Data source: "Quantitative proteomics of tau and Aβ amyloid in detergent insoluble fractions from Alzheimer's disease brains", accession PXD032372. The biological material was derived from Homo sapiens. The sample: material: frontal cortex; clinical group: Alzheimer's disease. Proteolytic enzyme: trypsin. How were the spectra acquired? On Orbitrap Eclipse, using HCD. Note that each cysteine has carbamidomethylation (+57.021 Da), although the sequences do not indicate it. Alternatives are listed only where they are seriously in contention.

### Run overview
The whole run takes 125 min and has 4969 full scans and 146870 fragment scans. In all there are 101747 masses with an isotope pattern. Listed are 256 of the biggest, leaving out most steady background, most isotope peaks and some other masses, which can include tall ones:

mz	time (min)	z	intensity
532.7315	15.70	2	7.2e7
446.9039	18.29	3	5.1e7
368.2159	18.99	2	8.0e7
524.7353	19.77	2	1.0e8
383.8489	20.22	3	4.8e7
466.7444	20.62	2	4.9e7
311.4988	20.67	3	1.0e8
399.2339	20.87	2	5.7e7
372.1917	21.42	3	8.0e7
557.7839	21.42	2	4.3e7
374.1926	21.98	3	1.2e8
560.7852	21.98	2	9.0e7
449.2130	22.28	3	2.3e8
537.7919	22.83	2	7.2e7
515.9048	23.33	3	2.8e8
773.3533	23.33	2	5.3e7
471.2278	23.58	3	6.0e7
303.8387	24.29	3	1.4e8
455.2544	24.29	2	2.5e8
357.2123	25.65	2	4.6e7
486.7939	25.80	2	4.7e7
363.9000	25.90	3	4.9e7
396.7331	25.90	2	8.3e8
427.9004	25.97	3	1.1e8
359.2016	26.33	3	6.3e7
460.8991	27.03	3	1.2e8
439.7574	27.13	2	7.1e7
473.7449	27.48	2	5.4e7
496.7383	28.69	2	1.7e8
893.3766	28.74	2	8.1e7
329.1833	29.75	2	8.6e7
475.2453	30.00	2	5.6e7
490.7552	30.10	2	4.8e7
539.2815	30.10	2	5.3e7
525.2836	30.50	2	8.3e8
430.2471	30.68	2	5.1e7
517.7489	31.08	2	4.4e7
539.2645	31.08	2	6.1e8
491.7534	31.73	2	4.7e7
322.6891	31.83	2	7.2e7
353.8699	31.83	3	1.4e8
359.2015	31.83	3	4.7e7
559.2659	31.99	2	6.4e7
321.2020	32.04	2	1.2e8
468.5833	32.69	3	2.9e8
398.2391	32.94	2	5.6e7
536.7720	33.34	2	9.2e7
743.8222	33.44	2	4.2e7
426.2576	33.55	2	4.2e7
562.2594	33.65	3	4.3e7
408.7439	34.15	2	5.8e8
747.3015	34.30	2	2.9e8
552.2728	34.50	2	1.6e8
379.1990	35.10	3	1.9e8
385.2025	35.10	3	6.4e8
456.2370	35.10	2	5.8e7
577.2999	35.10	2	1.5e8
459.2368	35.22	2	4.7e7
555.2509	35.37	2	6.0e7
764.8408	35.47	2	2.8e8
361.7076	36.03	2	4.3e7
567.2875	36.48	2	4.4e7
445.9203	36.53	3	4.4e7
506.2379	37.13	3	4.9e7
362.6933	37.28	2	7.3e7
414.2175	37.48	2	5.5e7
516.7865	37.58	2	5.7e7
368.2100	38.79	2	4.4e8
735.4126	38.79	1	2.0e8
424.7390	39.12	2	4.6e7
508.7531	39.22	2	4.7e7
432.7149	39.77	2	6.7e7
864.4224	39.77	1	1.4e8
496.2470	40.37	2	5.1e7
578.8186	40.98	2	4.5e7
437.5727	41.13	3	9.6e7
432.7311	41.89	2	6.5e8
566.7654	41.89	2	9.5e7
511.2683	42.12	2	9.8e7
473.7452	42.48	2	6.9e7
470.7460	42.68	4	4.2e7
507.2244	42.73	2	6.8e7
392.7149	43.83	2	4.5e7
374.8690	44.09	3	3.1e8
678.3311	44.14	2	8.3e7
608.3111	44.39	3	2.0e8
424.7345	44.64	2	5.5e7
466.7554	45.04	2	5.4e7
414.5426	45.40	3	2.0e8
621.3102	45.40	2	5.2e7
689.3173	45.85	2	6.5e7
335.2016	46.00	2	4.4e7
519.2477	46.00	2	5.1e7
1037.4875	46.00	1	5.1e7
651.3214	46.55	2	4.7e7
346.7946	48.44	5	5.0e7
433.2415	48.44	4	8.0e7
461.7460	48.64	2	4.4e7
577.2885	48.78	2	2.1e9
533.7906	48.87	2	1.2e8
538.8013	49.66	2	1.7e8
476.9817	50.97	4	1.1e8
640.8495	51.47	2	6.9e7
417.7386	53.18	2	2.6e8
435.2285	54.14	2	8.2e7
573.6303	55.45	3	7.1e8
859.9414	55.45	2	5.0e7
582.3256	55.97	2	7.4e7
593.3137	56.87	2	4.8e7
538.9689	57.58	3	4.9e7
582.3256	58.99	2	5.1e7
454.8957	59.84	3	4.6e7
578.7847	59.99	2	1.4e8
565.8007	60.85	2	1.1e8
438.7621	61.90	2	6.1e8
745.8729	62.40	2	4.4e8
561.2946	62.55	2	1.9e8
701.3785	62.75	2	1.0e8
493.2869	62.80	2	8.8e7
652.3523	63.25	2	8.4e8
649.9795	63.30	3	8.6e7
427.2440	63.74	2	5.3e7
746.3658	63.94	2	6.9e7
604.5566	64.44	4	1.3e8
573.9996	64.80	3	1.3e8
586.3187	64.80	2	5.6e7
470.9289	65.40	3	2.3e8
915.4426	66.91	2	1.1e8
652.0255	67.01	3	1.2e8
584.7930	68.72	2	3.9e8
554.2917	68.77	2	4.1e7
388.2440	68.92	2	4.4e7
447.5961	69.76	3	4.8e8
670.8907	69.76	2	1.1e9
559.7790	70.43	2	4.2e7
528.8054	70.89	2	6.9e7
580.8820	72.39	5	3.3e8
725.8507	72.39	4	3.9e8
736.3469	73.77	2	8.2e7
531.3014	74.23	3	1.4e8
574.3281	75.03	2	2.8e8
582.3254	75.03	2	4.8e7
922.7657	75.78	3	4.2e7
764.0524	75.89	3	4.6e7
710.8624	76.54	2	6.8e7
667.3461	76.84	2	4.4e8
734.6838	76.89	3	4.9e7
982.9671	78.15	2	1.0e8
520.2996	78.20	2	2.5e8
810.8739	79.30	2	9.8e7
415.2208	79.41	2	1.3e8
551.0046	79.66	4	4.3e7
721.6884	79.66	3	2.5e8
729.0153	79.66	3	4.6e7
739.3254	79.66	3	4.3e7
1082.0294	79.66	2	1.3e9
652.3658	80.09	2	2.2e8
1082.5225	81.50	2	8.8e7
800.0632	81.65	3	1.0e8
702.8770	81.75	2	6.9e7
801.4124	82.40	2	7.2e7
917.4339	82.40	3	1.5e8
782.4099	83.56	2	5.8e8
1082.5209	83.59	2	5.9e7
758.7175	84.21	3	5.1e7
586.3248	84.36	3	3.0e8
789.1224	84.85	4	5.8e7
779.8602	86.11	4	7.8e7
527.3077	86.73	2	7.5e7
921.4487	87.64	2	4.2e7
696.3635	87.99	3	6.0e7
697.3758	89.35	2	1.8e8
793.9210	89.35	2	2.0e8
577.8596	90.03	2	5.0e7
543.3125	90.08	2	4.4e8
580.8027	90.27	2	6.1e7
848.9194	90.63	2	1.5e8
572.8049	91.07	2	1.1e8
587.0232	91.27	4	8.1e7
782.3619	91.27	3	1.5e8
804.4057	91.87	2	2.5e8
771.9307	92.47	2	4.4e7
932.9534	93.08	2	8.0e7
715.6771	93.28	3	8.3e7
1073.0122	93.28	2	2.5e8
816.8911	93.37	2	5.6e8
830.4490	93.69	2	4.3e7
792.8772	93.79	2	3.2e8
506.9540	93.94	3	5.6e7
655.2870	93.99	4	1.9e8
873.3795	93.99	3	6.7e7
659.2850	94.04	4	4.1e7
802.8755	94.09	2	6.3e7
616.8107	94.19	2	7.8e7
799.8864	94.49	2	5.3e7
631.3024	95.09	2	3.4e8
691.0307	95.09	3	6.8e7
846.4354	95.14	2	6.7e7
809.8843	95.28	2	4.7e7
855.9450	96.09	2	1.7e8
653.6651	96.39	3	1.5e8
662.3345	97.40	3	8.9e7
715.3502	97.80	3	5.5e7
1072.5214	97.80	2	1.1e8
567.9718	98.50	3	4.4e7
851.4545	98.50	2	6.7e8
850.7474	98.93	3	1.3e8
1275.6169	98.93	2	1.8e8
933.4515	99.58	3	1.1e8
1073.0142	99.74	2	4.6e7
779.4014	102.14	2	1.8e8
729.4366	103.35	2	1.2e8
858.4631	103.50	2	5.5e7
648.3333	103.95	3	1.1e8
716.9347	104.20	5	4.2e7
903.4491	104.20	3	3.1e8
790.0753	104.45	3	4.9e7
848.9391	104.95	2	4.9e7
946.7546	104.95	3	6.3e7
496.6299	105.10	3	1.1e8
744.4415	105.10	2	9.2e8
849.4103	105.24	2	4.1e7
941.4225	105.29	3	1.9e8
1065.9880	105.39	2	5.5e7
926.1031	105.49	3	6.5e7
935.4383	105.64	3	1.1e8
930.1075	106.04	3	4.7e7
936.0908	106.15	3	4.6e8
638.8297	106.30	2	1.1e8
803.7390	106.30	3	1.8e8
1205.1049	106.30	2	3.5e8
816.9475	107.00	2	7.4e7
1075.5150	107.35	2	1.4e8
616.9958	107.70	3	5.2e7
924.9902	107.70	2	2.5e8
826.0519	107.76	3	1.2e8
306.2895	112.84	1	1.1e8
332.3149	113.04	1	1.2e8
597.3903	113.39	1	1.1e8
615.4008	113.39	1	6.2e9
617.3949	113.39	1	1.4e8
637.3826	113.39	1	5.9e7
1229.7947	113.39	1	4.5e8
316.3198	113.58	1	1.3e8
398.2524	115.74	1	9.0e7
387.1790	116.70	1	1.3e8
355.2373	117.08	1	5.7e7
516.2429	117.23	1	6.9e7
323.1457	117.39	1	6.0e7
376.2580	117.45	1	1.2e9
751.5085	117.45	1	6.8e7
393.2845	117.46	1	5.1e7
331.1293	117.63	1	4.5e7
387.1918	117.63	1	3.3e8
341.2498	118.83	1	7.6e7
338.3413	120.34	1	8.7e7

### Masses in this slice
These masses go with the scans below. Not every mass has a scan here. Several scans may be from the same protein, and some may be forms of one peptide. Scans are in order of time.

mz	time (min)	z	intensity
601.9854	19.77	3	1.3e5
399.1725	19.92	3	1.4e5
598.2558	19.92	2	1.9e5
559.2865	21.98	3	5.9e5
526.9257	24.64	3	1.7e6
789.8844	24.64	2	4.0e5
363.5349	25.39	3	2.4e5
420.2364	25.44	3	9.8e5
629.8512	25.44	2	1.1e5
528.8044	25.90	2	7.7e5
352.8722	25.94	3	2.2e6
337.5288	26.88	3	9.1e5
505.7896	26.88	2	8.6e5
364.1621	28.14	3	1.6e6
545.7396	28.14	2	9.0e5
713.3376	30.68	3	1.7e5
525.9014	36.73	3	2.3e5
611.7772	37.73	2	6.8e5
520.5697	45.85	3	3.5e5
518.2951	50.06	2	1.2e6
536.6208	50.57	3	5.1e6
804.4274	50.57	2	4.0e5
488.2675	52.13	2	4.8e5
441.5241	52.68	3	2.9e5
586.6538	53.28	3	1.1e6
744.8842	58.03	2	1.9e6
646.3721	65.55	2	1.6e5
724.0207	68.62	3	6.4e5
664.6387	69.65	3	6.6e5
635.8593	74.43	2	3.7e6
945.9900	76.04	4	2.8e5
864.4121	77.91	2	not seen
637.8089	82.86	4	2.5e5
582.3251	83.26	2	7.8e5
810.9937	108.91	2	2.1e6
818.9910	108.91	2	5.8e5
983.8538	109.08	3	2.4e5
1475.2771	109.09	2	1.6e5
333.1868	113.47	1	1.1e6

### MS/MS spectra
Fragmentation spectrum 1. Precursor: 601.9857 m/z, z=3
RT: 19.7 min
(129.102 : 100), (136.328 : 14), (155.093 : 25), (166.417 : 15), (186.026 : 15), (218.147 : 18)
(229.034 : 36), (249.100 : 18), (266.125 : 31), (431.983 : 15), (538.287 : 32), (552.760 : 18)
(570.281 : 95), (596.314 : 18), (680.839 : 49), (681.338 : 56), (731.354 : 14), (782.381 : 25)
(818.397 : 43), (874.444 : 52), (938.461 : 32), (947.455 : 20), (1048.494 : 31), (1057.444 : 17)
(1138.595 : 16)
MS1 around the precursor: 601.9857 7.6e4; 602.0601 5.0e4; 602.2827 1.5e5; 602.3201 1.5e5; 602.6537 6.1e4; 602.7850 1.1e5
Best hit: KLTTPSKTEGSAGQAEAK [probable]
Protein: Arf-GAP with GTPase, ANK repeat and PH domain-containing protein 2 (AGAP2, Q99490)
Matched peaks: y2 +AK = 218.15, y9 = 818.40, y10 +E = 947.46, y11 +T = 1048.49, y14²⁺ +PSK = 680.84, y15²⁺ +T = 731.35, y1-H2O = 129.10, p-NH3³⁺ = 596.31, y14²⁺ M+1 = 681.34

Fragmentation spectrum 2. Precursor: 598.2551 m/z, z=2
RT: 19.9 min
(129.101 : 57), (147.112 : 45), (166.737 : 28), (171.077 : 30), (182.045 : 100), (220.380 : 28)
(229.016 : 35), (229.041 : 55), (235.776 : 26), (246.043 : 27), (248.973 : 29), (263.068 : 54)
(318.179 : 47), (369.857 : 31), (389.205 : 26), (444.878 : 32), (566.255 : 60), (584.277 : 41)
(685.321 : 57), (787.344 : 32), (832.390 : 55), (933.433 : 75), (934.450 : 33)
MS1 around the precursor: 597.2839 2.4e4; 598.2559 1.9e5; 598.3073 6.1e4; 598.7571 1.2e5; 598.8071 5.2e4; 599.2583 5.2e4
Best hit: DM[+15.9949]TFTHEGNK [secure]
Protein: Rap guanine nucleotide exchange factor 4 (RAPGEF4, Q8WZA2)
Matched peaks: y1 +K = 147.11, y3 +GN = 318.18, y5 +HE = 584.28, y6 +T = 685.32, y7 +F = 832.39, y8 +T = 933.43, b2 +DM[+15.9949] = 263.07, y1-H2O = 129.10, p-CH4SO²⁺ = 566.26

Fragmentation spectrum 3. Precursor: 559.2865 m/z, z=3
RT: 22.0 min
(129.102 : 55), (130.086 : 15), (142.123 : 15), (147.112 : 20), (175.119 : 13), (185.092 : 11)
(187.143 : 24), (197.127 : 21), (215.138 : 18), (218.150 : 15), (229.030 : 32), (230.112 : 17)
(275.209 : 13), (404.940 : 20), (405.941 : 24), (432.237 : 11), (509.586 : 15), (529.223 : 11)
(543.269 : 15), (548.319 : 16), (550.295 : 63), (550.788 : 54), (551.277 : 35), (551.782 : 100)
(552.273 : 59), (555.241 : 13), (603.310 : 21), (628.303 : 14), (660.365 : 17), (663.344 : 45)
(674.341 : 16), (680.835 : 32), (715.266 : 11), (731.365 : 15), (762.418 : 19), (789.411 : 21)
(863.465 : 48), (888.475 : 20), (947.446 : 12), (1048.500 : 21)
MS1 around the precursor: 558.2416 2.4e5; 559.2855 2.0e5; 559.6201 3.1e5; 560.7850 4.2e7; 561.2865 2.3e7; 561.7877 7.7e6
Against scan 1, the neutral mass is about 128.10 Da lighter. Recurring here: scan 1's y2, y10, y11, y14²⁺ and y15²⁺.
Best hit: LTTPSKTEGSAGQAEAK [secure]
Protein: Arf-GAP with GTPase, ANK repeat and PH domain-containing protein 2 (AGAP2, Q99490)
Matched peaks: y1 +K = 147.11, y2 +A = 218.15, y6 = 603.31, y7 +A = 674.34, y10 +EGS = 947.45, y11 +T = 1048.50, y14²⁺ +PSK = 680.84, y15²⁺ +T = 731.37, b2 +LT = 215.14, y1-H2O = 129.10, y1-NH3 = 130.09, b2-H2O = 197.13, a2 = 187.14

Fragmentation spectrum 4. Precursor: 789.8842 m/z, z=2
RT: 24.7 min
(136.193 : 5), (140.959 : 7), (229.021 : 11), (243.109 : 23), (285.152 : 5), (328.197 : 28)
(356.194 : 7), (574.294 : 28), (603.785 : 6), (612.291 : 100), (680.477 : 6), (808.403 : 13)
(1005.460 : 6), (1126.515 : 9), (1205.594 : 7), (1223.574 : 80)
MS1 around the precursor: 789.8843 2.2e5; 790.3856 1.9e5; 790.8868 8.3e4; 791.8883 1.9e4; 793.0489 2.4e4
Best hit: AGGGIPGSSSPHPGTGSR [probable]
Protein: Arf-GAP with GTPase, ANK repeat and PH domain-containing protein 2 (AGAP2, Q99490)
Matched peaks: y6 = 574.29, y8 +PH = 808.40, y12 = 1126.52, y13 +P = 1223.57, y13²⁺ = 612.29, b4 = 243.11, b5 +I = 356.19, y13-NH3²⁺ = 603.79, a5 = 328.20

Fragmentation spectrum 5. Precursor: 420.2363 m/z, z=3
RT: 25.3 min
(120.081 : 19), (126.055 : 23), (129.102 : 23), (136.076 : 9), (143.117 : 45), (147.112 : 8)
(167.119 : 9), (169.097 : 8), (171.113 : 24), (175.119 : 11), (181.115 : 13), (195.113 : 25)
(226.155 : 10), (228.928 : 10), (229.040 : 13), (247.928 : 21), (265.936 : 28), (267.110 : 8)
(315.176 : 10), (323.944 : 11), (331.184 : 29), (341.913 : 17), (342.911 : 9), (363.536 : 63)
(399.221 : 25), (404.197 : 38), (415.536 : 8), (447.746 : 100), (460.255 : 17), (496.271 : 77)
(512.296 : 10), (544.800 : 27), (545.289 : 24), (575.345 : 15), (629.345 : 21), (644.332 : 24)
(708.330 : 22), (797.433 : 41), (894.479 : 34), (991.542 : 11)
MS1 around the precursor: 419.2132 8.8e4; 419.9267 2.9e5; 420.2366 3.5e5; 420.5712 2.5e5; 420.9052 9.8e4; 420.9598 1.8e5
Best hit: VAPPPPAPKPCK [secure]
Protein: Arf-GAP with GTPase, ANK repeat and PH domain-containing protein 2 (AGAP2, Q99490)
Matched peaks: y1 +K = 147.11, y3 +PC = 404.20, y5 +PK = 629.35, y5²⁺ = 315.18, y7 +PA = 797.43, y7²⁺ = 399.22, y8 +P = 894.48, y8²⁺ = 447.75, y9 +P = 991.54, y9²⁺ = 496.27, y9³⁺ = 331.18, y10²⁺ +P = 544.80, y10³⁺ = 363.54, b2 +VA = 171.11, y1-H2O = 129.10, a2 = 143.12, internal PP-CO = 167.12, internal AP = 169.10, internal PP = 195.11, internal PK = 226.16, internal PPPPA = 460.26

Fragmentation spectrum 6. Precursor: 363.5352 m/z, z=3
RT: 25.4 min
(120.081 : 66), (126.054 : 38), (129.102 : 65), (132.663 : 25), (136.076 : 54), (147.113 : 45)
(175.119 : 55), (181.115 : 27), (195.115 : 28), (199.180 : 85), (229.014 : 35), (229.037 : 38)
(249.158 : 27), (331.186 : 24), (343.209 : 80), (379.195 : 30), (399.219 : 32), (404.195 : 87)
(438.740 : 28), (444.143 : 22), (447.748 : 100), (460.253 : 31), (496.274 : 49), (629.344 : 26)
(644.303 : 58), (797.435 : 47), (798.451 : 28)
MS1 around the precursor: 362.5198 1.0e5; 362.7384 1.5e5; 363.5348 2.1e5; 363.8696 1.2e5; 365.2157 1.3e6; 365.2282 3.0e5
Relative to scan 5, this peptide measures about 170.10 Da lighter. Recurring here: that scan's y1, y3, y5, y7, y7²⁺, y8²⁺, y9²⁺ and y9³⁺.
Best hit: PPPPAPKPCK [secure]
Protein: Arf-GAP with GTPase, ANK repeat and PH domain-containing protein 2 (AGAP2, Q99490)
Matched peaks: y1 +K = 147.11, y3 +PC = 404.20, y5 +PK = 629.34, y7 +PA = 797.44, y7²⁺ = 399.22, y8²⁺ +P = 447.75, y9²⁺ +P = 496.27, y9³⁺ = 331.19, b2 +PP = 195.12, b5 +PPA = 460.25, b7²⁺ +PK = 343.21, y1-H2O = 129.10

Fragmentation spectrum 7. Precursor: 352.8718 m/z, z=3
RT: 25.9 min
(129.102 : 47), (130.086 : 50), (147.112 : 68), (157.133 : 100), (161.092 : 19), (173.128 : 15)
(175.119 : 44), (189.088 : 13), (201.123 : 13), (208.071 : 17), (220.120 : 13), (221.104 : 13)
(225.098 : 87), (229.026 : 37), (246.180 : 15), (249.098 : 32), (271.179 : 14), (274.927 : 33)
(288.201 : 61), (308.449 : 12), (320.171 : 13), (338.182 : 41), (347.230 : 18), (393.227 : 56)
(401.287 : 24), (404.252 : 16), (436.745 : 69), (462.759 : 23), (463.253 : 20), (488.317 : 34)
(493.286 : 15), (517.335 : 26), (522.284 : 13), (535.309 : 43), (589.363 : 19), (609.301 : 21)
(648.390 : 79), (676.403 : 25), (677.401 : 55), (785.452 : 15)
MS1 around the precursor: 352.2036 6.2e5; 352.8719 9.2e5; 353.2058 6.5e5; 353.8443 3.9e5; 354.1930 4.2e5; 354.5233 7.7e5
Best hit: ALSHLSTTVK [secure]
Protein: Rap guanine nucleotide exchange factor 4 (RAPGEF4, Q8WZA2)
Matched peaks: y1 +K = 147.11, y2 +V = 246.18, y3 +T = 347.23, y5 +ST = 535.31, y6 +L = 648.39, y7 +H = 785.45, y7²⁺ = 393.23, y8²⁺ +S = 436.75, y9²⁺ +L = 493.29, y1-H2O = 129.10, y1-NH3 = 130.09, a2 = 157.13, internal LSH-H2O = 320.17, internal LSH = 338.18

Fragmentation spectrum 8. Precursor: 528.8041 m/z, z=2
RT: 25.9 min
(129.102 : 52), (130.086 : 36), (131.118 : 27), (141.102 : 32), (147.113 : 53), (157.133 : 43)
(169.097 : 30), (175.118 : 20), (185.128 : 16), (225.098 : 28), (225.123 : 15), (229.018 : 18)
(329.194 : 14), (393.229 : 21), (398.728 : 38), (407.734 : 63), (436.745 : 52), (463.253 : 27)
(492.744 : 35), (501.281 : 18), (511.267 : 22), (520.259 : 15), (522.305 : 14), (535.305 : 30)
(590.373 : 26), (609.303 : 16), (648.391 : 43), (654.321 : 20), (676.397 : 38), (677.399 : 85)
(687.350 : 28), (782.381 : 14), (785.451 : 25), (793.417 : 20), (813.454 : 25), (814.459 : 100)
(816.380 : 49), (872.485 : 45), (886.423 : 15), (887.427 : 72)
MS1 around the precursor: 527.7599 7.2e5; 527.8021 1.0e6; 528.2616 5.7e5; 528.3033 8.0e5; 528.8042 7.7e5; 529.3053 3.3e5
Same neutral mass as scan 7, at another charge and at about the same time. Recurring here: that scan's y1, y5, y6, y7, y7²⁺ and y8²⁺.
Best hit: ALSHLSTTVK [secure]
Protein: Rap guanine nucleotide exchange factor 4 (RAPGEF4, Q8WZA2)
Matched peaks: y1 +K = 147.11, y5 = 535.31, y6 +L = 648.39, y7 +H = 785.45, y7²⁺ = 393.23, y8 +S = 872.49, y8²⁺ = 436.75, b2 +AL = 185.13, b5 +SHL = 522.31, y1-H2O = 129.10, y1-NH3 = 130.09, b8-H2O = 793.42, a2 = 157.13

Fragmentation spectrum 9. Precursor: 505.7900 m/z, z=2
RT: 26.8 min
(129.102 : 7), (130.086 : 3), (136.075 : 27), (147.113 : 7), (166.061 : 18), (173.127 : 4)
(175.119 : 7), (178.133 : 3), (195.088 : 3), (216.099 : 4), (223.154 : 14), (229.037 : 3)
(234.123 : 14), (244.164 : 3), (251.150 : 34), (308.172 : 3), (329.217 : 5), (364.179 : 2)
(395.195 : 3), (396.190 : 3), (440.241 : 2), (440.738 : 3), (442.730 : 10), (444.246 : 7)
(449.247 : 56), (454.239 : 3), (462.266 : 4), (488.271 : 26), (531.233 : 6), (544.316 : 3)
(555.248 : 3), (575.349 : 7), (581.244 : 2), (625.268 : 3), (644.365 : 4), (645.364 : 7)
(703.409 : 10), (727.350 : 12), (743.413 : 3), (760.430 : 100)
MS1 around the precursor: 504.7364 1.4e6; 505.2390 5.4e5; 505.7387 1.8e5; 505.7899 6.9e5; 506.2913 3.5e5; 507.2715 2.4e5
Best hit: LHGQLSSLR [secure]
Protein: Arf-GAP with GTPase, ANK repeat and PH domain-containing protein 2 (AGAP2, Q99490)
Matched peaks: y1 +R = 175.12, y4 +SSL = 462.27, y5 +L = 575.35, y6 +Q = 703.41, y7 +G = 760.43, y8²⁺ +H = 449.25, b2 +LH = 251.15, b3 +G = 308.17, y8-H2O²⁺ = 440.24, y8-NH3²⁺ = 440.74, a2 = 223.15, internal HG = 195.09

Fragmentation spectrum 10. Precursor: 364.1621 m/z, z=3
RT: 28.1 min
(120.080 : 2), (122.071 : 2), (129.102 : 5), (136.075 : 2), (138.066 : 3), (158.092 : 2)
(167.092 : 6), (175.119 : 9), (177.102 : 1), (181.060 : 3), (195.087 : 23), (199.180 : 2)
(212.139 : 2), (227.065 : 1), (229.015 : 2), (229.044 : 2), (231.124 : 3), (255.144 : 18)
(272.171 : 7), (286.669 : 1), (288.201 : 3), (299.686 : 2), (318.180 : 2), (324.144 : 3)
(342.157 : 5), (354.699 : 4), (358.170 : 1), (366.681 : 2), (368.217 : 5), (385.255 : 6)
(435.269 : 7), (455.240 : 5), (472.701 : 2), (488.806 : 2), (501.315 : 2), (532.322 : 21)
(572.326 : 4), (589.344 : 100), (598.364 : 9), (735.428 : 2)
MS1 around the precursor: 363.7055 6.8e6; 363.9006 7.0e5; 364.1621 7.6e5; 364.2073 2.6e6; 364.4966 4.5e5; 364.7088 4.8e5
Best hit: EDNCHFLR [probable]
Protein: Rap guanine nucleotide exchange factor 4 (RAPGEF4, Q8WZA2) (or a close relative)
Matched peaks: y1 +R = 175.12, y2 +L = 288.20, y3 +F = 435.27, y4 +H = 572.33, y4²⁺ = 286.67, y5²⁺ +C = 366.68, y1-NH3 = 158.09, y5-NH3²⁺ = 358.17, y7-NH3²⁺ = 472.70, b2-H2O = 227.07, imm F = 120.08

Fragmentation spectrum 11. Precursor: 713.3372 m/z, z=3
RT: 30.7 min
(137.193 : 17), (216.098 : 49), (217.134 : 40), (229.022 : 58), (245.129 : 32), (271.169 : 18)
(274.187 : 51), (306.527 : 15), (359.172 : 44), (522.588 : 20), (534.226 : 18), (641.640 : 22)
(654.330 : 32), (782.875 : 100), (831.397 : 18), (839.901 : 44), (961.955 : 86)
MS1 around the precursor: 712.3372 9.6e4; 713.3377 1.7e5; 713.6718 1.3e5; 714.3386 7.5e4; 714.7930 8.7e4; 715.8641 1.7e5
Best hit: SQPFNPDAAQANKN[+0.9840]HQDVR [uncertain] or SQPFNPDAAQAN[+0.9840]KNHQDVR [outside chance] or SQPFNPDAAQ[+0.9840]ANKNHQDVR [outside chance]
Too few site-determining ions to place the modification firmly.
Protein: Rap guanine nucleotide exchange factor 4 (RAPGEF4, Q8WZA2)
Matched peaks under the best match: y2 +VR = 274.19, y5 +HQD = 654.33, y14²⁺ = 782.88, y15²⁺ +N = 839.90, y17²⁺ +PF = 961.96, y17³⁺ = 641.64, b2 +SQ = 216.10, internal PF-CO = 217.13, internal PF = 245.13, internal PFN = 359.17

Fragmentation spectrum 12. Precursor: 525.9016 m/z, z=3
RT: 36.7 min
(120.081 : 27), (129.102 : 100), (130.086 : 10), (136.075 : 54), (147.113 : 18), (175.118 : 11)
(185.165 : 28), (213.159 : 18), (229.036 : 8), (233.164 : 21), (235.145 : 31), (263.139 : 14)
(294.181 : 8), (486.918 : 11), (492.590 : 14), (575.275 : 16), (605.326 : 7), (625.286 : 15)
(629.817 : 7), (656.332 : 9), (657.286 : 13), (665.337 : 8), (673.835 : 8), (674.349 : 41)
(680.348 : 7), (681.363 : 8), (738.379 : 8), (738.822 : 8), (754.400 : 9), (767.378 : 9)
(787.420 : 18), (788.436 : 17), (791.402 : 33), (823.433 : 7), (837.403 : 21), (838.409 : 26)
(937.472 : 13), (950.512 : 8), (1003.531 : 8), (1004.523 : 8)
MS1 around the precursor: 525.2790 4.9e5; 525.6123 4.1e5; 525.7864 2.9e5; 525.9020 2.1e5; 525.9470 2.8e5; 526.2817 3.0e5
Best hit: VYCM[+15.9949]DHTYTTIR [probable]
Protein: Rap guanine nucleotide exchange factor 4 (RAPGEF4, Q8WZA2)
Matched peaks: y1 +R = 175.12, y6 = 754.40, y10²⁺ = 657.29, y11²⁺ +Y = 738.82, b2 +VY = 263.14, y10-CH4SO²⁺ = 625.29, a2 = 235.15, imm Y = 136.08

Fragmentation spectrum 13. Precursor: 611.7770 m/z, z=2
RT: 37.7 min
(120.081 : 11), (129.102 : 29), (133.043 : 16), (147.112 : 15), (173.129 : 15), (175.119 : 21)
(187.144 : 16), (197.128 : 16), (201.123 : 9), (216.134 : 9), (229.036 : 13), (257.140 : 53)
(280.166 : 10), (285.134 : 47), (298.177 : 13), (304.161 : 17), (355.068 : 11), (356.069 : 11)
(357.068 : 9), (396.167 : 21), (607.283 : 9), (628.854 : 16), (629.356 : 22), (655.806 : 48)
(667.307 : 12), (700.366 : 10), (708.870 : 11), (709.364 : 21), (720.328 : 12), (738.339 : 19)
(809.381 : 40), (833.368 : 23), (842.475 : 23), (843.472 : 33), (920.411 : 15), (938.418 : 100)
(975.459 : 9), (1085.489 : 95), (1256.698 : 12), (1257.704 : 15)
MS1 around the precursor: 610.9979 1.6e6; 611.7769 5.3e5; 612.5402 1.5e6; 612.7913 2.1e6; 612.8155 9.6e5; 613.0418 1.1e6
Best hit: HFEAASFEER [secure]
Protein: Arf-GAP with GTPase, ANK repeat and PH domain-containing protein 2 (AGAP2, Q99490)
Matched peaks: y1 +R = 175.12, y2 +E = 304.16, y5 +SFE = 667.31, y6 +A = 738.34, y7 +A = 809.38, y8 +E = 938.42, y9 +F = 1085.49, b2 +HF = 285.13, y6-H2O = 720.33, y8-H2O = 920.41, b3-H2O = 396.17, a2 = 257.14, imm F = 120.08

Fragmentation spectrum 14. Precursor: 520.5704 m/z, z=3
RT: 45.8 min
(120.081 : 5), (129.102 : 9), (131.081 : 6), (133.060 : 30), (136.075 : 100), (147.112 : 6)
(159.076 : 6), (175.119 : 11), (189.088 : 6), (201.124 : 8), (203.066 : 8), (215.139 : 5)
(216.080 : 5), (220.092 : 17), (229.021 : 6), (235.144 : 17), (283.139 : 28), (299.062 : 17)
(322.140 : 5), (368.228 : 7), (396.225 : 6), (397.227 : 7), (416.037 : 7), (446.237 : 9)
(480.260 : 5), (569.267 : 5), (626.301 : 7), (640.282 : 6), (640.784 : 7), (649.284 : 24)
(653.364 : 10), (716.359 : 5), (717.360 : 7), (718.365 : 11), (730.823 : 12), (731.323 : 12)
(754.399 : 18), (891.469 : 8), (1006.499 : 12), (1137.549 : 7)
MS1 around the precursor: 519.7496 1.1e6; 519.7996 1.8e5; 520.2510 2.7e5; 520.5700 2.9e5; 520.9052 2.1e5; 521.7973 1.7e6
Against scan 12, this peptide measures about 15.99 Da lighter. Recurring here: that scan's y1 and y6. Moved by the same mass, divided by the ion's charge: that scan's y10²⁺ to 649.28, y11²⁺ to 730.82.
Best hit: VYCMDHTYTTIR [secure]
Protein: Rap guanine nucleotide exchange factor 4 (RAPGEF4, Q8WZA2)
Matched peaks: y1 +R = 175.12, y5 = 653.36, y6 +T = 754.40, y7 +H = 891.47, y7²⁺ = 446.24, y8 +D = 1006.50, y9 +M = 1137.55, y9²⁺ = 569.27, y10²⁺ +C = 649.28, y11²⁺ +Y = 730.82, y10-H2O²⁺ = 640.28, y10-NH3²⁺ = 640.78, a2 = 235.14, internal TI = 215.14, imm Y = 136.08, y11²⁺ M+1 = 731.32

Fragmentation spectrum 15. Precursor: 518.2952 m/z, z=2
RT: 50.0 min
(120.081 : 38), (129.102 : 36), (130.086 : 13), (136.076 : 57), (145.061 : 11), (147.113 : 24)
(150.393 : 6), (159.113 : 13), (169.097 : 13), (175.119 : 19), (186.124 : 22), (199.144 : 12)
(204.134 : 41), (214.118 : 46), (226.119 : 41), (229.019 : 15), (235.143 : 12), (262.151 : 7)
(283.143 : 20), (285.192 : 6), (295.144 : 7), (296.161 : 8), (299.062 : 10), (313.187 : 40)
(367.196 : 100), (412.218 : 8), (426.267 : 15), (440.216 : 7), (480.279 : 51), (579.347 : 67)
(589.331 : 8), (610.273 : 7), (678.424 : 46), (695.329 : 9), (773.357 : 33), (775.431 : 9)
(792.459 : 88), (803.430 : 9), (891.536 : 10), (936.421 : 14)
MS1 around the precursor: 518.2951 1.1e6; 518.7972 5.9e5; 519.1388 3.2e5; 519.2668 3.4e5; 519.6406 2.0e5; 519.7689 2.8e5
Best hit: GSVNVVIYGK [secure]
Protein: Rap guanine nucleotide exchange factor 4 (RAPGEF4, Q8WZA2)
Matched peaks: y1 +K = 147.11, y2 +G = 204.13, y3 +Y = 367.20, y4 +I = 480.28, y5 +V = 579.35, y6 +V = 678.42, y7 +N = 792.46, y8 +V = 891.54, b2 +GS = 145.06, y1-H2O = 129.10, y1-NH3 = 130.09, y2-H2O = 186.12, y7-NH3 = 775.43, b3-H2O = 226.12, b5-NH3 = 440.22, internal VV = 199.14, internal VN = 214.12, internal VNV = 313.19, internal NVVI = 426.27, imm Y = 136.08

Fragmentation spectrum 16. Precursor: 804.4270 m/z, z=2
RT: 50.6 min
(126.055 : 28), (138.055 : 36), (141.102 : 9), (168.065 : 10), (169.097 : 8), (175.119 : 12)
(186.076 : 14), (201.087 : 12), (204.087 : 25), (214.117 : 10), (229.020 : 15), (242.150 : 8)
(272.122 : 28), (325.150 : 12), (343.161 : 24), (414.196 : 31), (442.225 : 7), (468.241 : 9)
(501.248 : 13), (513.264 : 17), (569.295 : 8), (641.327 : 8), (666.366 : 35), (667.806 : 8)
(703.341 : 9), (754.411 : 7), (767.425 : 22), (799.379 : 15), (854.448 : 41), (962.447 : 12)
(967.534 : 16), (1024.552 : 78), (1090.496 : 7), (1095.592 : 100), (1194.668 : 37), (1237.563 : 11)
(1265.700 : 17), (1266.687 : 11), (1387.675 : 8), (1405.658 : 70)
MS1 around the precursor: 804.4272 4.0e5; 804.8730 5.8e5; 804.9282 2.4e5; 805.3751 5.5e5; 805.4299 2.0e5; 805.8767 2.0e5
Best hit: AEAAAVAGLSTPGSLHR [secure]
Protein: Arf-GAP with GTPase, ANK repeat and PH domain-containing protein 2 (AGAP2, Q99490)
Matched peaks: y1 +R = 175.12, y6 = 666.37, y7 +T = 767.43, y8 +S = 854.45, y9 +L = 967.53, y10 +G = 1024.55, y11 +A = 1095.59, y12 +V = 1194.67, y13 +A = 1265.70, b2 +AE = 201.09, b3 +A = 272.12, b4 +A = 343.16, b5 +A = 414.20, b6 +V = 513.26, b8 +AG = 641.33, b9 +L = 754.41, b4-H2O = 325.15, internal AAA = 214.12, internal AAV = 242.15

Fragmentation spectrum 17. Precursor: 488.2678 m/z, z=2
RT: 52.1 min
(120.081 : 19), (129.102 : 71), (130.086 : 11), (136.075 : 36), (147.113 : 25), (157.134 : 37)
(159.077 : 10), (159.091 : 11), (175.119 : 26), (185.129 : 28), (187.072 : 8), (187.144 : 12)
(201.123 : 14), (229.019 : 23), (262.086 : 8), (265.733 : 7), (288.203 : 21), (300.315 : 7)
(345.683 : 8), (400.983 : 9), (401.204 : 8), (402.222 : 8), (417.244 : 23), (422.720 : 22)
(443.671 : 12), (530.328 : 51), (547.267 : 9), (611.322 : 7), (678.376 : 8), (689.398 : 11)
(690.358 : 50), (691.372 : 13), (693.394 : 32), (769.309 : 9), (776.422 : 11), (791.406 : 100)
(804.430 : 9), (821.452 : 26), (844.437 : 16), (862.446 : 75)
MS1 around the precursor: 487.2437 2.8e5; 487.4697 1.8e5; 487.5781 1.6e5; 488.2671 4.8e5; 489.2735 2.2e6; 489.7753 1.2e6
Best hit: IATCLELR [secure]
Protein: Axin interactor, dorsalization-associated protein (AIDA, Q96BJ3)
Matched peaks: y1 +R = 175.12, y2 +L = 288.20, y3 +E = 417.24, y4 +L = 530.33, y5 +C = 690.36, y5²⁺ = 345.68, y6 +T = 791.41, y7 +A = 862.45, b2 +IA = 185.13, y7-H2O = 844.44, y7-H2O²⁺ = 422.72, a2 = 157.13, internal TC = 262.09

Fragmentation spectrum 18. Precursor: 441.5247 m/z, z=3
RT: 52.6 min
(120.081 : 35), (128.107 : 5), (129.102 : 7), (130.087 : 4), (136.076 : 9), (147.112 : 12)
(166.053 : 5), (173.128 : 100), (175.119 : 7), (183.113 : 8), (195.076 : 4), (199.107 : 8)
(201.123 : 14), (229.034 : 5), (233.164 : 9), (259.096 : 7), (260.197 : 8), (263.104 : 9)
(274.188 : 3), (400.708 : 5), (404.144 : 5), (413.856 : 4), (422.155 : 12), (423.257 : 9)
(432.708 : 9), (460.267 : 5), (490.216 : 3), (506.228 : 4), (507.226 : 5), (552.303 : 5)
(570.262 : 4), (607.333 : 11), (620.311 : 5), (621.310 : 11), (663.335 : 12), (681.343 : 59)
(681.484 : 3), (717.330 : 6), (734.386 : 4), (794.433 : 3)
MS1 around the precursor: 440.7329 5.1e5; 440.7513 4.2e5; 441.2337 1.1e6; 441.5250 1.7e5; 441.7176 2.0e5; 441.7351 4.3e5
Best hit: EVDDFFEHER [secure]
Protein: Sorting nexin-32 (SNX32, Q86XE0)
Matched peaks: y1 +R = 175.12, y4 +EHE = 570.26, y5 +F = 717.33, y6²⁺ +F = 432.71, y7²⁺ +D = 490.22, a2 = 201.12, imm F = 120.08

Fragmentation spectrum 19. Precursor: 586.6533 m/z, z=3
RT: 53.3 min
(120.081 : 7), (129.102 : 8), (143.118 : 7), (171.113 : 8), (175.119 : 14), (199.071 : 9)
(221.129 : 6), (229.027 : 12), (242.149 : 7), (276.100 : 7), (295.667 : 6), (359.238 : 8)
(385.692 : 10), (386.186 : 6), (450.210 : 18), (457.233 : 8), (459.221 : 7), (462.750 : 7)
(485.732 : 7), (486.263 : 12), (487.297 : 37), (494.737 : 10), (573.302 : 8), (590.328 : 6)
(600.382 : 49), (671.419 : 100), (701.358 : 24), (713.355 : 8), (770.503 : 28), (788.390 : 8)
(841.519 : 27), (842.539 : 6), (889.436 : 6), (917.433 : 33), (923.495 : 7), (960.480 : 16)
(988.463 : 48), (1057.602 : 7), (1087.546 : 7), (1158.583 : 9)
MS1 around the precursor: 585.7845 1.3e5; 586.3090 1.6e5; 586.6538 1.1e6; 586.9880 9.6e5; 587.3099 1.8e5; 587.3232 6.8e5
Best hit: LRTDSQSEAVAIQAIR [secure]
Protein: Arf-GAP with GTPase, ANK repeat and PH domain-containing protein 2 (AGAP2, Q99490)
Matched peaks: y1 +R = 175.12, y3 +AI = 359.24, y4 +Q = 487.30, y5 +I = 600.38, y6 +A = 671.42, y7 +V = 770.50, y8 +A = 841.52, y10 +SE = 1057.60, b4 = 486.26, b5 +S = 573.30, b6 +Q = 701.36, b7 +S = 788.39, b8 +E = 917.43, b8²⁺ = 459.22, b9 +A = 988.46, b9²⁺ = 494.74, b10 +V = 1087.55, b11 +A = 1158.58, b7-H2O²⁺ = 385.69, b7-NH3²⁺ = 386.19, b8-H2O²⁺ = 450.21, b9-H2O²⁺ = 485.73, a8 = 889.44, a9 = 960.48, internal AV-CO = 143.12, internal AV = 171.11, internal IQ = 242.15

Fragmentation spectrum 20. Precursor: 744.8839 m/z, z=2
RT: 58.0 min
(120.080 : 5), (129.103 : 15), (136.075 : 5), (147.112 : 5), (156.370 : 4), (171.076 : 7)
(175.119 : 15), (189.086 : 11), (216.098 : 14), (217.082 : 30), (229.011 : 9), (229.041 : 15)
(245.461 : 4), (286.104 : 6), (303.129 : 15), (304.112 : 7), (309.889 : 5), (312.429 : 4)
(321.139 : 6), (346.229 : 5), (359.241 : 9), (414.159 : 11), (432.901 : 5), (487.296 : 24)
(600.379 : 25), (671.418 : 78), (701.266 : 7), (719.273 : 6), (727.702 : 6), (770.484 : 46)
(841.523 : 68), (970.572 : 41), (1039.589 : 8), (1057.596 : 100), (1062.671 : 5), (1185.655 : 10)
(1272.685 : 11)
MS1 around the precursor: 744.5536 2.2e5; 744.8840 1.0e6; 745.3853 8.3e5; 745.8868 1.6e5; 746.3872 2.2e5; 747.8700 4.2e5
Against scan 19, the neutral mass is about 269.18 Da lighter. Shared peaks include that scan's y1, y3, y4, y5, y6, y8 and y10. Moved by the same mass: that scan's b4 to 217.08 (b2 here), b5 to 304.11 (b3 here), b9 to 719.27 (b7 here).
Best hit: TDSQSEAVAIQAIR [secure]
Protein: Arf-GAP with GTPase, ANK repeat and PH domain-containing protein 2 (AGAP2, Q99490)
Matched peaks: y1 +R = 175.12, y3 +AI = 359.24, y4 +Q = 487.30, y5 +I = 600.38, y6 +A = 671.42, y7 +V = 770.48, y8 +A = 841.52, y9 +E = 970.57, y10 +S = 1057.60, y11 +Q = 1185.66, y12 +S = 1272.69, b2 +TD = 217.08, b3 +S = 304.11, b7 = 719.27, y10-H2O = 1039.59, b3-H2O = 286.10, b4-H2O = 414.16, b7-H2O = 701.27, a2 = 189.09, internal SQ = 216.10, internal SQS = 303.13

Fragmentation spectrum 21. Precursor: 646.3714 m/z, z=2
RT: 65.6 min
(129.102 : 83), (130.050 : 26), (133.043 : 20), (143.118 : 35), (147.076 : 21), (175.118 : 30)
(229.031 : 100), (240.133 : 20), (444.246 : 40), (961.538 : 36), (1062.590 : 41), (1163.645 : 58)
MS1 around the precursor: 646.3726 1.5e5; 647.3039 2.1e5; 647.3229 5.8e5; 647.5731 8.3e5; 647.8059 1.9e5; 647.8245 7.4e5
Best hit: KTTANLDLFLR [probable]
Protein: Rap guanine nucleotide exchange factor 4 (RAPGEF4, Q8WZA2)
Matched peaks: y1 +R = 175.12, y8 = 961.54, y9 +T = 1062.59, y10 +T = 1163.65

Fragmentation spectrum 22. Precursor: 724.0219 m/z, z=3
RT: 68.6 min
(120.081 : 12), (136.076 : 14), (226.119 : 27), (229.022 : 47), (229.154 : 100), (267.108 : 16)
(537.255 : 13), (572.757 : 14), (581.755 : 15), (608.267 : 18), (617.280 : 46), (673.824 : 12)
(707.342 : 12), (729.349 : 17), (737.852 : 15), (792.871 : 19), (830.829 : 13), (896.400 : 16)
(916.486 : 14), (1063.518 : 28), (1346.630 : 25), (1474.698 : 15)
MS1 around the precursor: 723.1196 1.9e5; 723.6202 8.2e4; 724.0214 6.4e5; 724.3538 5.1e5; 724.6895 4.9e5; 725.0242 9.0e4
Best hit: EHSSLGHADLDALQQNPQPL [probable]
Protein: AH receptor-interacting protein (AIP, O00170)
Matched peaks: y2 +PL = 229.15, b2 +EH = 267.11, b11²⁺ = 581.76, b12²⁺ +A = 617.28, b13 +L = 1346.63, b13²⁺ = 673.82, b14 +Q = 1474.70, b14²⁺ = 737.85, b11-H2O²⁺ = 572.76, b12-H2O²⁺ = 608.27, b14-NH3²⁺ = 729.35, b15-H2O²⁺ = 792.87, internal PQ = 226.12

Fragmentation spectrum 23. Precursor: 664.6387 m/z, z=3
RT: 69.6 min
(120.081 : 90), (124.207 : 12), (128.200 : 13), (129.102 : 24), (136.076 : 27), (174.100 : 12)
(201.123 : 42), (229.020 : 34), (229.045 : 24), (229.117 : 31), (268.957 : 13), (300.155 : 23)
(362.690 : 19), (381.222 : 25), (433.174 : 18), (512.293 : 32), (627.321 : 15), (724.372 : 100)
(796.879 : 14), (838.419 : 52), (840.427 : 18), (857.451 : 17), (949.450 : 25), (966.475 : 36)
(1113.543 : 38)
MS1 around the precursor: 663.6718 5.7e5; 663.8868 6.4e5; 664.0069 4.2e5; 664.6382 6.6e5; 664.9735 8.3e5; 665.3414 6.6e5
Best hit: LDEATDSFFQNPDSLHR [probable]
Protein: DCN1-like protein 2 (DCUN1D2, Q6PH85)
Matched peaks: y4 = 512.29, y5 +D = 627.32, y6 +P = 724.37, y6²⁺ = 362.69, y7 +N = 838.42, y8 +Q = 966.48, y9 +F = 1113.54, b2 +LD = 229.12, y8-NH3 = 949.45, a2 = 201.12, imm F = 120.08

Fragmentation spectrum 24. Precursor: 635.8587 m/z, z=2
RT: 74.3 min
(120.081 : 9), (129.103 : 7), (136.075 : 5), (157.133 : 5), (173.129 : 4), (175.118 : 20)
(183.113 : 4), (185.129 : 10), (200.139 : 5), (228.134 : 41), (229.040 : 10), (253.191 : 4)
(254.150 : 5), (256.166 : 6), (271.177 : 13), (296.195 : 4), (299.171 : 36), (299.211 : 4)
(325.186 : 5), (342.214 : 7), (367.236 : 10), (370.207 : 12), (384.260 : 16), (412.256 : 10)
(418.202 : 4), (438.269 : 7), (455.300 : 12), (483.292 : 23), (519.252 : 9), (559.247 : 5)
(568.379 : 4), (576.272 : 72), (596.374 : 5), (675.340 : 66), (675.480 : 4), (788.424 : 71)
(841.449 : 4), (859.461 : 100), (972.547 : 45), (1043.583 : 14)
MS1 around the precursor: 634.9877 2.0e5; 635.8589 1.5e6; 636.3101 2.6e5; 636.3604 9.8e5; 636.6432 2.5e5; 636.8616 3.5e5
Best hit: GGLALALVGTQDR [secure]
Protein: Arf-GAP with GTPase, ANK repeat and PH domain-containing protein 2 (AGAP2, Q99490)
Matched peaks: y1 +R = 175.12, y3 +QD = 418.20, y4 +T = 519.25, y5 +G = 576.27, y6 +V = 675.34, y7 +L = 788.42, y8 +A = 859.46, y9 +L = 972.55, y10 +A = 1043.58, b3 +GGL = 228.13, b4 +A = 299.17, b5 +L = 412.26, b6 +A = 483.29, b7 +L = 596.37, y5-NH3 = 559.25, y8-H2O = 841.45, a3 = 200.14, a4 = 271.18, a5 = 384.26, a6 = 455.30, a7 = 568.38, internal LA-CO = 157.13, internal LA = 185.13, internal ALA = 256.17

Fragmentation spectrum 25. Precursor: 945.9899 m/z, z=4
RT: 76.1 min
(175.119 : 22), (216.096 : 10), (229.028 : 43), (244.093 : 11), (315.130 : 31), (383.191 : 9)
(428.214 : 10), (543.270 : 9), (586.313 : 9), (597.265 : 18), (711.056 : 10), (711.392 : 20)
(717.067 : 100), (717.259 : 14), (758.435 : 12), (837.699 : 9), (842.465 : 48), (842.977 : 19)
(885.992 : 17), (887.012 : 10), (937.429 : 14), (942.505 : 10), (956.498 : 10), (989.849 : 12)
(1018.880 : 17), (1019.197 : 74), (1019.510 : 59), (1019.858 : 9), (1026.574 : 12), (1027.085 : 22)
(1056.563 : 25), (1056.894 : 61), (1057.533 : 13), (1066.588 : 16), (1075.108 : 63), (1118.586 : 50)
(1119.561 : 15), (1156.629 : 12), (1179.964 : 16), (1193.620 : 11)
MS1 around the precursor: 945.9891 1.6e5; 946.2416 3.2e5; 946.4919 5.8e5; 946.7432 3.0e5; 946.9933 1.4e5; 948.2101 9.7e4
Best hit: QDALWISTSSAGTGGAEPPALSPAPASPARPVSPAPGRR [probable]
Protein: Arf-GAP with GTPase, ANK repeat and PH domain-containing protein 2 (AGAP2, Q99490)
Matched peaks: y1 +R = 175.12, y15²⁺ = 758.44, y17²⁺ +PA = 842.47, y18²⁺ +S = 885.99, y21²⁺ +PAL = 1026.57, y22²⁺ +P = 1075.11, y22³⁺ = 717.07, y32³⁺ = 989.85, y33³⁺ +S = 1018.88, y34³⁺ +I = 1056.56, y35³⁺ +W = 1118.59, y37³⁺ +AL = 1179.96, b2 +QD = 244.09, b3 +A = 315.13, b4 +L = 428.21, y22-NH3²⁺ = 1066.59, b5-NH3 = 597.27, a2 = 216.10, y21²⁺ M+1 = 1027.09, y34³⁺ M+1 = 1056.89

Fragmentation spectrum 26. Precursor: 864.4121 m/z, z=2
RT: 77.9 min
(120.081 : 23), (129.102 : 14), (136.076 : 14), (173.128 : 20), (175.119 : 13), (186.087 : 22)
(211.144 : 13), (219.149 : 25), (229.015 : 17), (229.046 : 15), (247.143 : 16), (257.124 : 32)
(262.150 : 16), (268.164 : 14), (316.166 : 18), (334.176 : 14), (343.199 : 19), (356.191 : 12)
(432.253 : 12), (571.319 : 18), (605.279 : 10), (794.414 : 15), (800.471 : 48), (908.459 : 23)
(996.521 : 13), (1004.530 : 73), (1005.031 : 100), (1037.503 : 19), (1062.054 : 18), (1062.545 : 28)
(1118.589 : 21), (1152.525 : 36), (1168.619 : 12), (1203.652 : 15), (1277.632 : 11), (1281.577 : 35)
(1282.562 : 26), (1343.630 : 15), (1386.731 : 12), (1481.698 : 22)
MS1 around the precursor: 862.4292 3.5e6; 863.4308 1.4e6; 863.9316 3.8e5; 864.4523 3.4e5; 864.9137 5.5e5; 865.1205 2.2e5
Best hit: VFSLEDENSFQAVSR [secure]
Protein: Arf-GAP with GTPase, ANK repeat and PH domain-containing protein 2 (AGAP2, Q99490)
Matched peaks: y1 +R = 175.12, y2 +S = 262.15, y4 +AV = 432.25, y7 +SFQ = 794.41, y8 +N = 908.46, y9 +E = 1037.50, y10 +D = 1152.53, y11 +E = 1281.58, b2 +VF = 247.14, b3 +S = 334.18, b3-H2O = 316.17, a2 = 219.15, imm F = 120.08

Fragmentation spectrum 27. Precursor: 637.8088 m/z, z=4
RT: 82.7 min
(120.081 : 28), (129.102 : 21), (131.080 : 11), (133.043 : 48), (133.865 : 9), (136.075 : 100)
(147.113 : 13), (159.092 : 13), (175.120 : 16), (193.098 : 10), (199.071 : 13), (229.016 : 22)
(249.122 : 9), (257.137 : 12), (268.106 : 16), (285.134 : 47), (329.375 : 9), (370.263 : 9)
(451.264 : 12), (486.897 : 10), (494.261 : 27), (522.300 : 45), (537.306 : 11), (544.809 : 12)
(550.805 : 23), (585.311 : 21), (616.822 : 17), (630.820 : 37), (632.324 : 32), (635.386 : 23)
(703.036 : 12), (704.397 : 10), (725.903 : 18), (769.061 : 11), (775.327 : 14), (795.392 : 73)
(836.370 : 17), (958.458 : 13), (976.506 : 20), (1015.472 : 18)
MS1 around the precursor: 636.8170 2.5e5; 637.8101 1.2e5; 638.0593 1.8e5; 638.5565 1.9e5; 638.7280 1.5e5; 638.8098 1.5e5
Best hit: FHPNLLHQICLCGYYENLEK [probable]
Protein: Rap guanine nucleotide exchange factor 4 (RAPGEF4, Q8WZA2)
Matched peaks: y1 +K = 147.11, y5 = 632.32, y6 +Y = 795.39, y7 +Y = 958.46, y8 +G = 1015.47, b2 +FH = 285.13, b8²⁺ = 494.26, b9²⁺ +I = 550.81, b10²⁺ +C = 630.82, y1-H2O = 129.10, a2 = 257.14, imm F = 120.08, imm C(cam) = 133.04, imm Y = 136.08

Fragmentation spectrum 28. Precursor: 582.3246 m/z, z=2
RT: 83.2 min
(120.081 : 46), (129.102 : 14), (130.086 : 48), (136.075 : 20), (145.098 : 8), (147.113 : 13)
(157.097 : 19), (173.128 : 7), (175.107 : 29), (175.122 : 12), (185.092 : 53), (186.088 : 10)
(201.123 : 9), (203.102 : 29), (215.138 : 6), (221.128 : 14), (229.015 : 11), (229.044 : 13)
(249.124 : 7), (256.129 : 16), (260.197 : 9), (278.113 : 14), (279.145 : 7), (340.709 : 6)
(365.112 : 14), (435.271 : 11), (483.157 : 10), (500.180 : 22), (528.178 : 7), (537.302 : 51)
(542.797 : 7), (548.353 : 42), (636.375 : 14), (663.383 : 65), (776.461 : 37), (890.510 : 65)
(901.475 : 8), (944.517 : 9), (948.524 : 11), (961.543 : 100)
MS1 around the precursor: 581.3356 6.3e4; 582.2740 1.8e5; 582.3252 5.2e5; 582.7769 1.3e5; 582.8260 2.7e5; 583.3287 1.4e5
Best hit: TTANLDLFLR [secure]
Protein: Rap guanine nucleotide exchange factor 4 (RAPGEF4, Q8WZA2)
Matched peaks: y1 +R = 175.12, y3 +FL = 435.27, y4 +L = 548.35, y5 +D = 663.38, y6 +L = 776.46, y7 +N = 890.51, y8 +A = 961.54, b2 +TT = 203.10, y8-NH3 = 944.52, b2-H2O = 185.09, b3-H2O = 256.13, a2 = 175.11, internal AN = 186.09, imm F = 120.08

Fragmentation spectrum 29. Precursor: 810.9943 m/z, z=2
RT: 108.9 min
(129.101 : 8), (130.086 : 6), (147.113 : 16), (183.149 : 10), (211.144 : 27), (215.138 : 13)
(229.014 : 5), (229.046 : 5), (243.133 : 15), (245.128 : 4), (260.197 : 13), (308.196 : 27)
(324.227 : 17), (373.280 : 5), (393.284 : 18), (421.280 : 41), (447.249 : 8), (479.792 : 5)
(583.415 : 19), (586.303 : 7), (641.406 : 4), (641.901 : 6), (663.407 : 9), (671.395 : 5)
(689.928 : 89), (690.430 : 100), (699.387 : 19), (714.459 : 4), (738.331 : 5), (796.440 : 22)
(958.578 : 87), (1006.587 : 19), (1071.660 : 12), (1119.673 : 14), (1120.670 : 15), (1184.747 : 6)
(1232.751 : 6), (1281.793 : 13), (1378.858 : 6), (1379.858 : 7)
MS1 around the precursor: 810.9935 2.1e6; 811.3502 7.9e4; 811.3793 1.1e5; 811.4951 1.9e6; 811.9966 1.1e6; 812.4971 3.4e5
Best hit: LEPPLIPFMPLLIK [secure]
Protein: Rap guanine nucleotide exchange factor 4 (RAPGEF4, Q8WZA2)
Matched peaks: y1 +K = 147.11, y2 +I = 260.20, y3 +L = 373.28, y5 +PL = 583.42, y6 +M = 714.46, y8 +PF = 958.58, y8²⁺ = 479.79, y9 +I = 1071.66, y10 +L = 1184.75, y11 +P = 1281.79, y11²⁺ = 641.41, y12 +P = 1378.86, y12²⁺ = 689.93, b2 +LE = 243.13, b6 = 663.41, y1-H2O = 129.10, y1-NH3 = 130.09, a2 = 215.14, internal PL-CO = 183.15, internal PL = 211.14, internal PF = 245.13, internal PPL = 308.20, internal PLI = 324.23, internal PPLI = 421.28, internal PFMPL = 586.30, internal PLIPFM = 699.39, y12²⁺ M+1 = 690.43, y12 M+1 = 1379.86

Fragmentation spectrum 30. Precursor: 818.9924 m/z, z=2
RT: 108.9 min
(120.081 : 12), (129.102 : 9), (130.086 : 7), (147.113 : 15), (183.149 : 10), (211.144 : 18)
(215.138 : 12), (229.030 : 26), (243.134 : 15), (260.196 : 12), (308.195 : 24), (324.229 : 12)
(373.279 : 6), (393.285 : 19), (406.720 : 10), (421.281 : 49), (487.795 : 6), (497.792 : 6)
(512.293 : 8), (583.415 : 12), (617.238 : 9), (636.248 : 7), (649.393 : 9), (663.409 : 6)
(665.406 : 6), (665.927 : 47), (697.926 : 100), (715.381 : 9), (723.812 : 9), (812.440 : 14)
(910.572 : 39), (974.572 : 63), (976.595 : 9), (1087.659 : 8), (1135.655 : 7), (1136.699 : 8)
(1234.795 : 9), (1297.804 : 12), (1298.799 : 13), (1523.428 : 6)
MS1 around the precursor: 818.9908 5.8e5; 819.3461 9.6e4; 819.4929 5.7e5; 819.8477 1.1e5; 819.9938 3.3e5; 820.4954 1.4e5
Against scan 29, this peptide measures about 16.00 Da heavier. Shared peaks include that scan's b2, b6, y1, y2, y3 and y5. Moved by the same mass, divided by the ion's charge: that scan's y8 to 974.57, y8²⁺ to 487.80, y9 to 1087.66, y11 to 1297.80, y11²⁺ to 649.39.
Best hit: LEPPLIPFM[+15.9949]PLLIK [secure]
Protein: Rap guanine nucleotide exchange factor 4 (RAPGEF4, Q8WZA2)
Matched peaks: y1 +K = 147.11, y2 +I = 260.20, y3 +L = 373.28, y5 +PL = 583.42, y8 +PFM[+15.9949] = 974.57, y8²⁺ = 487.80, y9 +I = 1087.66, y11 +PL = 1297.80, y11²⁺ = 649.39, y12²⁺ +P = 697.93, b2 +LE = 243.13, b6 = 663.41, y1-H2O = 129.10, y1-NH3 = 130.09, y8-CH4SO = 910.57, y12-CH4SO²⁺ = 665.93, a2 = 215.14, internal PL-CO = 183.15, internal PL = 211.14, internal PPL = 308.20, internal PLI = 324.23, internal PPLI = 421.28, internal PPLIPF = 665.41, internal PLIPFM[+15.9949] = 715.38, imm F = 120.08, y11 M+1 = 1298.80

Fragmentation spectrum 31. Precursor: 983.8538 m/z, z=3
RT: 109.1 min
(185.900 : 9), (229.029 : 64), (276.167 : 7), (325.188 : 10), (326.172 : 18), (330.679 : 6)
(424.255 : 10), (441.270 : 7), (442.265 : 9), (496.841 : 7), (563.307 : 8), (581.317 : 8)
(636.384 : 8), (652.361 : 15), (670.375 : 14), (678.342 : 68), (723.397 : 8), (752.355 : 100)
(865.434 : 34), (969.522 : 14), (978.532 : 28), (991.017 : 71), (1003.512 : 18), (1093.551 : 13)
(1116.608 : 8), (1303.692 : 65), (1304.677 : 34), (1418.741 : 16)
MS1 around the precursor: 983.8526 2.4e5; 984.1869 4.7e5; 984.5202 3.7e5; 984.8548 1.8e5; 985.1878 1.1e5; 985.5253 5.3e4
Best hit: LAASVLDALDPPGPTLDPLDLLPYSETR [probable]
Protein: Zinc finger CCCH domain-containing protein 7B (ZC3H7B, Q9UGR2)
Matched peaks: y2 +TR = 276.17, y6 = 752.36, y7 +L = 865.43, y8 +L = 978.53, y9 +D = 1093.55, y11 +PL = 1303.69, y18²⁺ = 991.02, b5 = 442.27, b7 +LD = 670.38, b10 +ALD = 969.52, b15 = 1418.74, b4-H2O = 325.19, b5-H2O = 424.26, b8-H2O = 723.40, internal LDP = 326.17

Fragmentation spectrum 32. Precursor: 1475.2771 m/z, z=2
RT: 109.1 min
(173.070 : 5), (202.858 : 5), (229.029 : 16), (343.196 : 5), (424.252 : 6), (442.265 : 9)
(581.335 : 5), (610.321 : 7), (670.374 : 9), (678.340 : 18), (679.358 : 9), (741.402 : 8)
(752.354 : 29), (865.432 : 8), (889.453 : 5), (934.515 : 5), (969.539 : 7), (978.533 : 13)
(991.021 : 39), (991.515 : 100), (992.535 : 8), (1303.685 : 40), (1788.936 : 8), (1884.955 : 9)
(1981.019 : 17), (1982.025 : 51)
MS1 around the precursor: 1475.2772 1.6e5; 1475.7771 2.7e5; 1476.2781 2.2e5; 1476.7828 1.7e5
Same neutral mass as scan 31, in a different charge state and at about the same time. Recurring here: that scan's b5, b7, y6, y7, y11 and y18²⁺.
Best hit: LAASVLDALDPPGPTLDPLDLLPYSETR [probable]
Protein: Zinc finger CCCH domain-containing protein 7B (ZC3H7B, Q9UGR2)
Matched peaks: y6 = 752.35, y7 +L = 865.43, y11 = 1303.69, y18 = 1981.02, y18²⁺ = 991.02, b4 = 343.20, b5 +V = 442.27, b7 +LD = 670.37, b5-H2O = 424.25

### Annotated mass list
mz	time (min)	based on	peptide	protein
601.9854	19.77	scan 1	KLTTPSKTEGSAGQAEAK	AGAP2
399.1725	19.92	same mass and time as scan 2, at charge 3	DM[+15.9949]TFTHEGNK	RAPGEF4
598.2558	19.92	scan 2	DM[+15.9949]TFTHEGNK	RAPGEF4
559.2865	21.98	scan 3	LTTPSKTEGSAGQAEAK	AGAP2
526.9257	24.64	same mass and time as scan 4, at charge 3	AGGGIPGSSSPHPGTGSR	AGAP2
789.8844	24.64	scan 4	AGGGIPGSSSPHPGTGSR	AGAP2
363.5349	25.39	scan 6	PPPPAPKPCK	AGAP2
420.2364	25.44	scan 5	VAPPPPAPKPCK	AGAP2
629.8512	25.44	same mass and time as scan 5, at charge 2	VAPPPPAPKPCK	AGAP2
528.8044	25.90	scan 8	ALSHLSTTVK	RAPGEF4
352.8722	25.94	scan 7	ALSHLSTTVK	RAPGEF4
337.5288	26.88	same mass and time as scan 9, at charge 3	LHGQLSSLR	AGAP2
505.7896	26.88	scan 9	LHGQLSSLR	AGAP2
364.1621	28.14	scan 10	EDNCHFLR	RAPGEF4 (or a close relative)
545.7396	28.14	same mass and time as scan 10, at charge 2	EDNCHFLR	RAPGEF4 (or a close relative)
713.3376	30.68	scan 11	SQPFNPDAAQANKN[+0.9840]HQDVR (site uncertain)	RAPGEF4
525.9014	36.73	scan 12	VYCM[+15.9949]DHTYTTIR	RAPGEF4
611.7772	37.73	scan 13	HFEAASFEER	AGAP2
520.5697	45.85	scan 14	VYCMDHTYTTIR	RAPGEF4
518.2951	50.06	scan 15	GSVNVVIYGK	RAPGEF4
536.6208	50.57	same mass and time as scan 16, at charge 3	AEAAAVAGLSTPGSLHR	AGAP2
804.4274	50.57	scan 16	AEAAAVAGLSTPGSLHR	AGAP2
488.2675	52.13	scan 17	IATCLELR	AIDA
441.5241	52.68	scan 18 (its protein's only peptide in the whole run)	EVDDFFEHER	SNX32 (rests on one peptide)
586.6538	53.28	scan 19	LRTDSQSEAVAIQAIR	AGAP2
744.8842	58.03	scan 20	TDSQSEAVAIQAIR	AGAP2
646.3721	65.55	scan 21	KTTANLDLFLR	RAPGEF4
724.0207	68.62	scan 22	EHSSLGHADLDALQQNPQPL	AIP
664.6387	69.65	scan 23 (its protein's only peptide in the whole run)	LDEATDSFFQNPDSLHR	DCUN1D2 (rests on one peptide)
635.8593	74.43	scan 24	GGLALALVGTQDR	AGAP2
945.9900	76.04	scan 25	QDALWISTSSAGTGGAEPPALSPAPASPARPVSPAPGRR	AGAP2
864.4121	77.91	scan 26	VFSLEDENSFQAVSR	AGAP2
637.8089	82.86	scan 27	FHPNLLHQICLCGYYENLEK	RAPGEF4
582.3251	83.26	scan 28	TTANLDLFLR	RAPGEF4
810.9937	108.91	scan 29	LEPPLIPFMPLLIK	RAPGEF4
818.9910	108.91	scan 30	LEPPLIPFM[+15.9949]PLLIK	RAPGEF4
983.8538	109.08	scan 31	LAASVLDALDPPGPTLDPLDLLPYSETR	ZC3H7B
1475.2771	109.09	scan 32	LAASVLDALDPPGPTLDPLDLLPYSETR	ZC3H7B
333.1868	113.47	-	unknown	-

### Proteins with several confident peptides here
- Scans 1, 3, 4, 5, 6, 9, 13, 16, 19, 20, 24, 25 and 26: 13 peptides of Arf-GAP with GTPase, ANK repeat and PH domain-containing protein 2 (AGAP2, Q99490). These scans cover residues 73-111, 159-176, 180-191, 478-501, 506-518, 625-641, 837-854, 889-898 and 923-938 of its 1192 residues.
- Scans 2, 7, 8, 10, 11, 12, 14, 15, 21, 27, 28, 29 and 30: 10 peptides of Rap guanine nucleotide exchange factor 4 (RAPGEF4, Q8WZA2). These scans cover residues 47-66, 356-365, 400-409, 440-447, 674-685, 808-818, 916-939 and 966-984 of its 1011 residues. 1 of the peptides could also come from a close relative.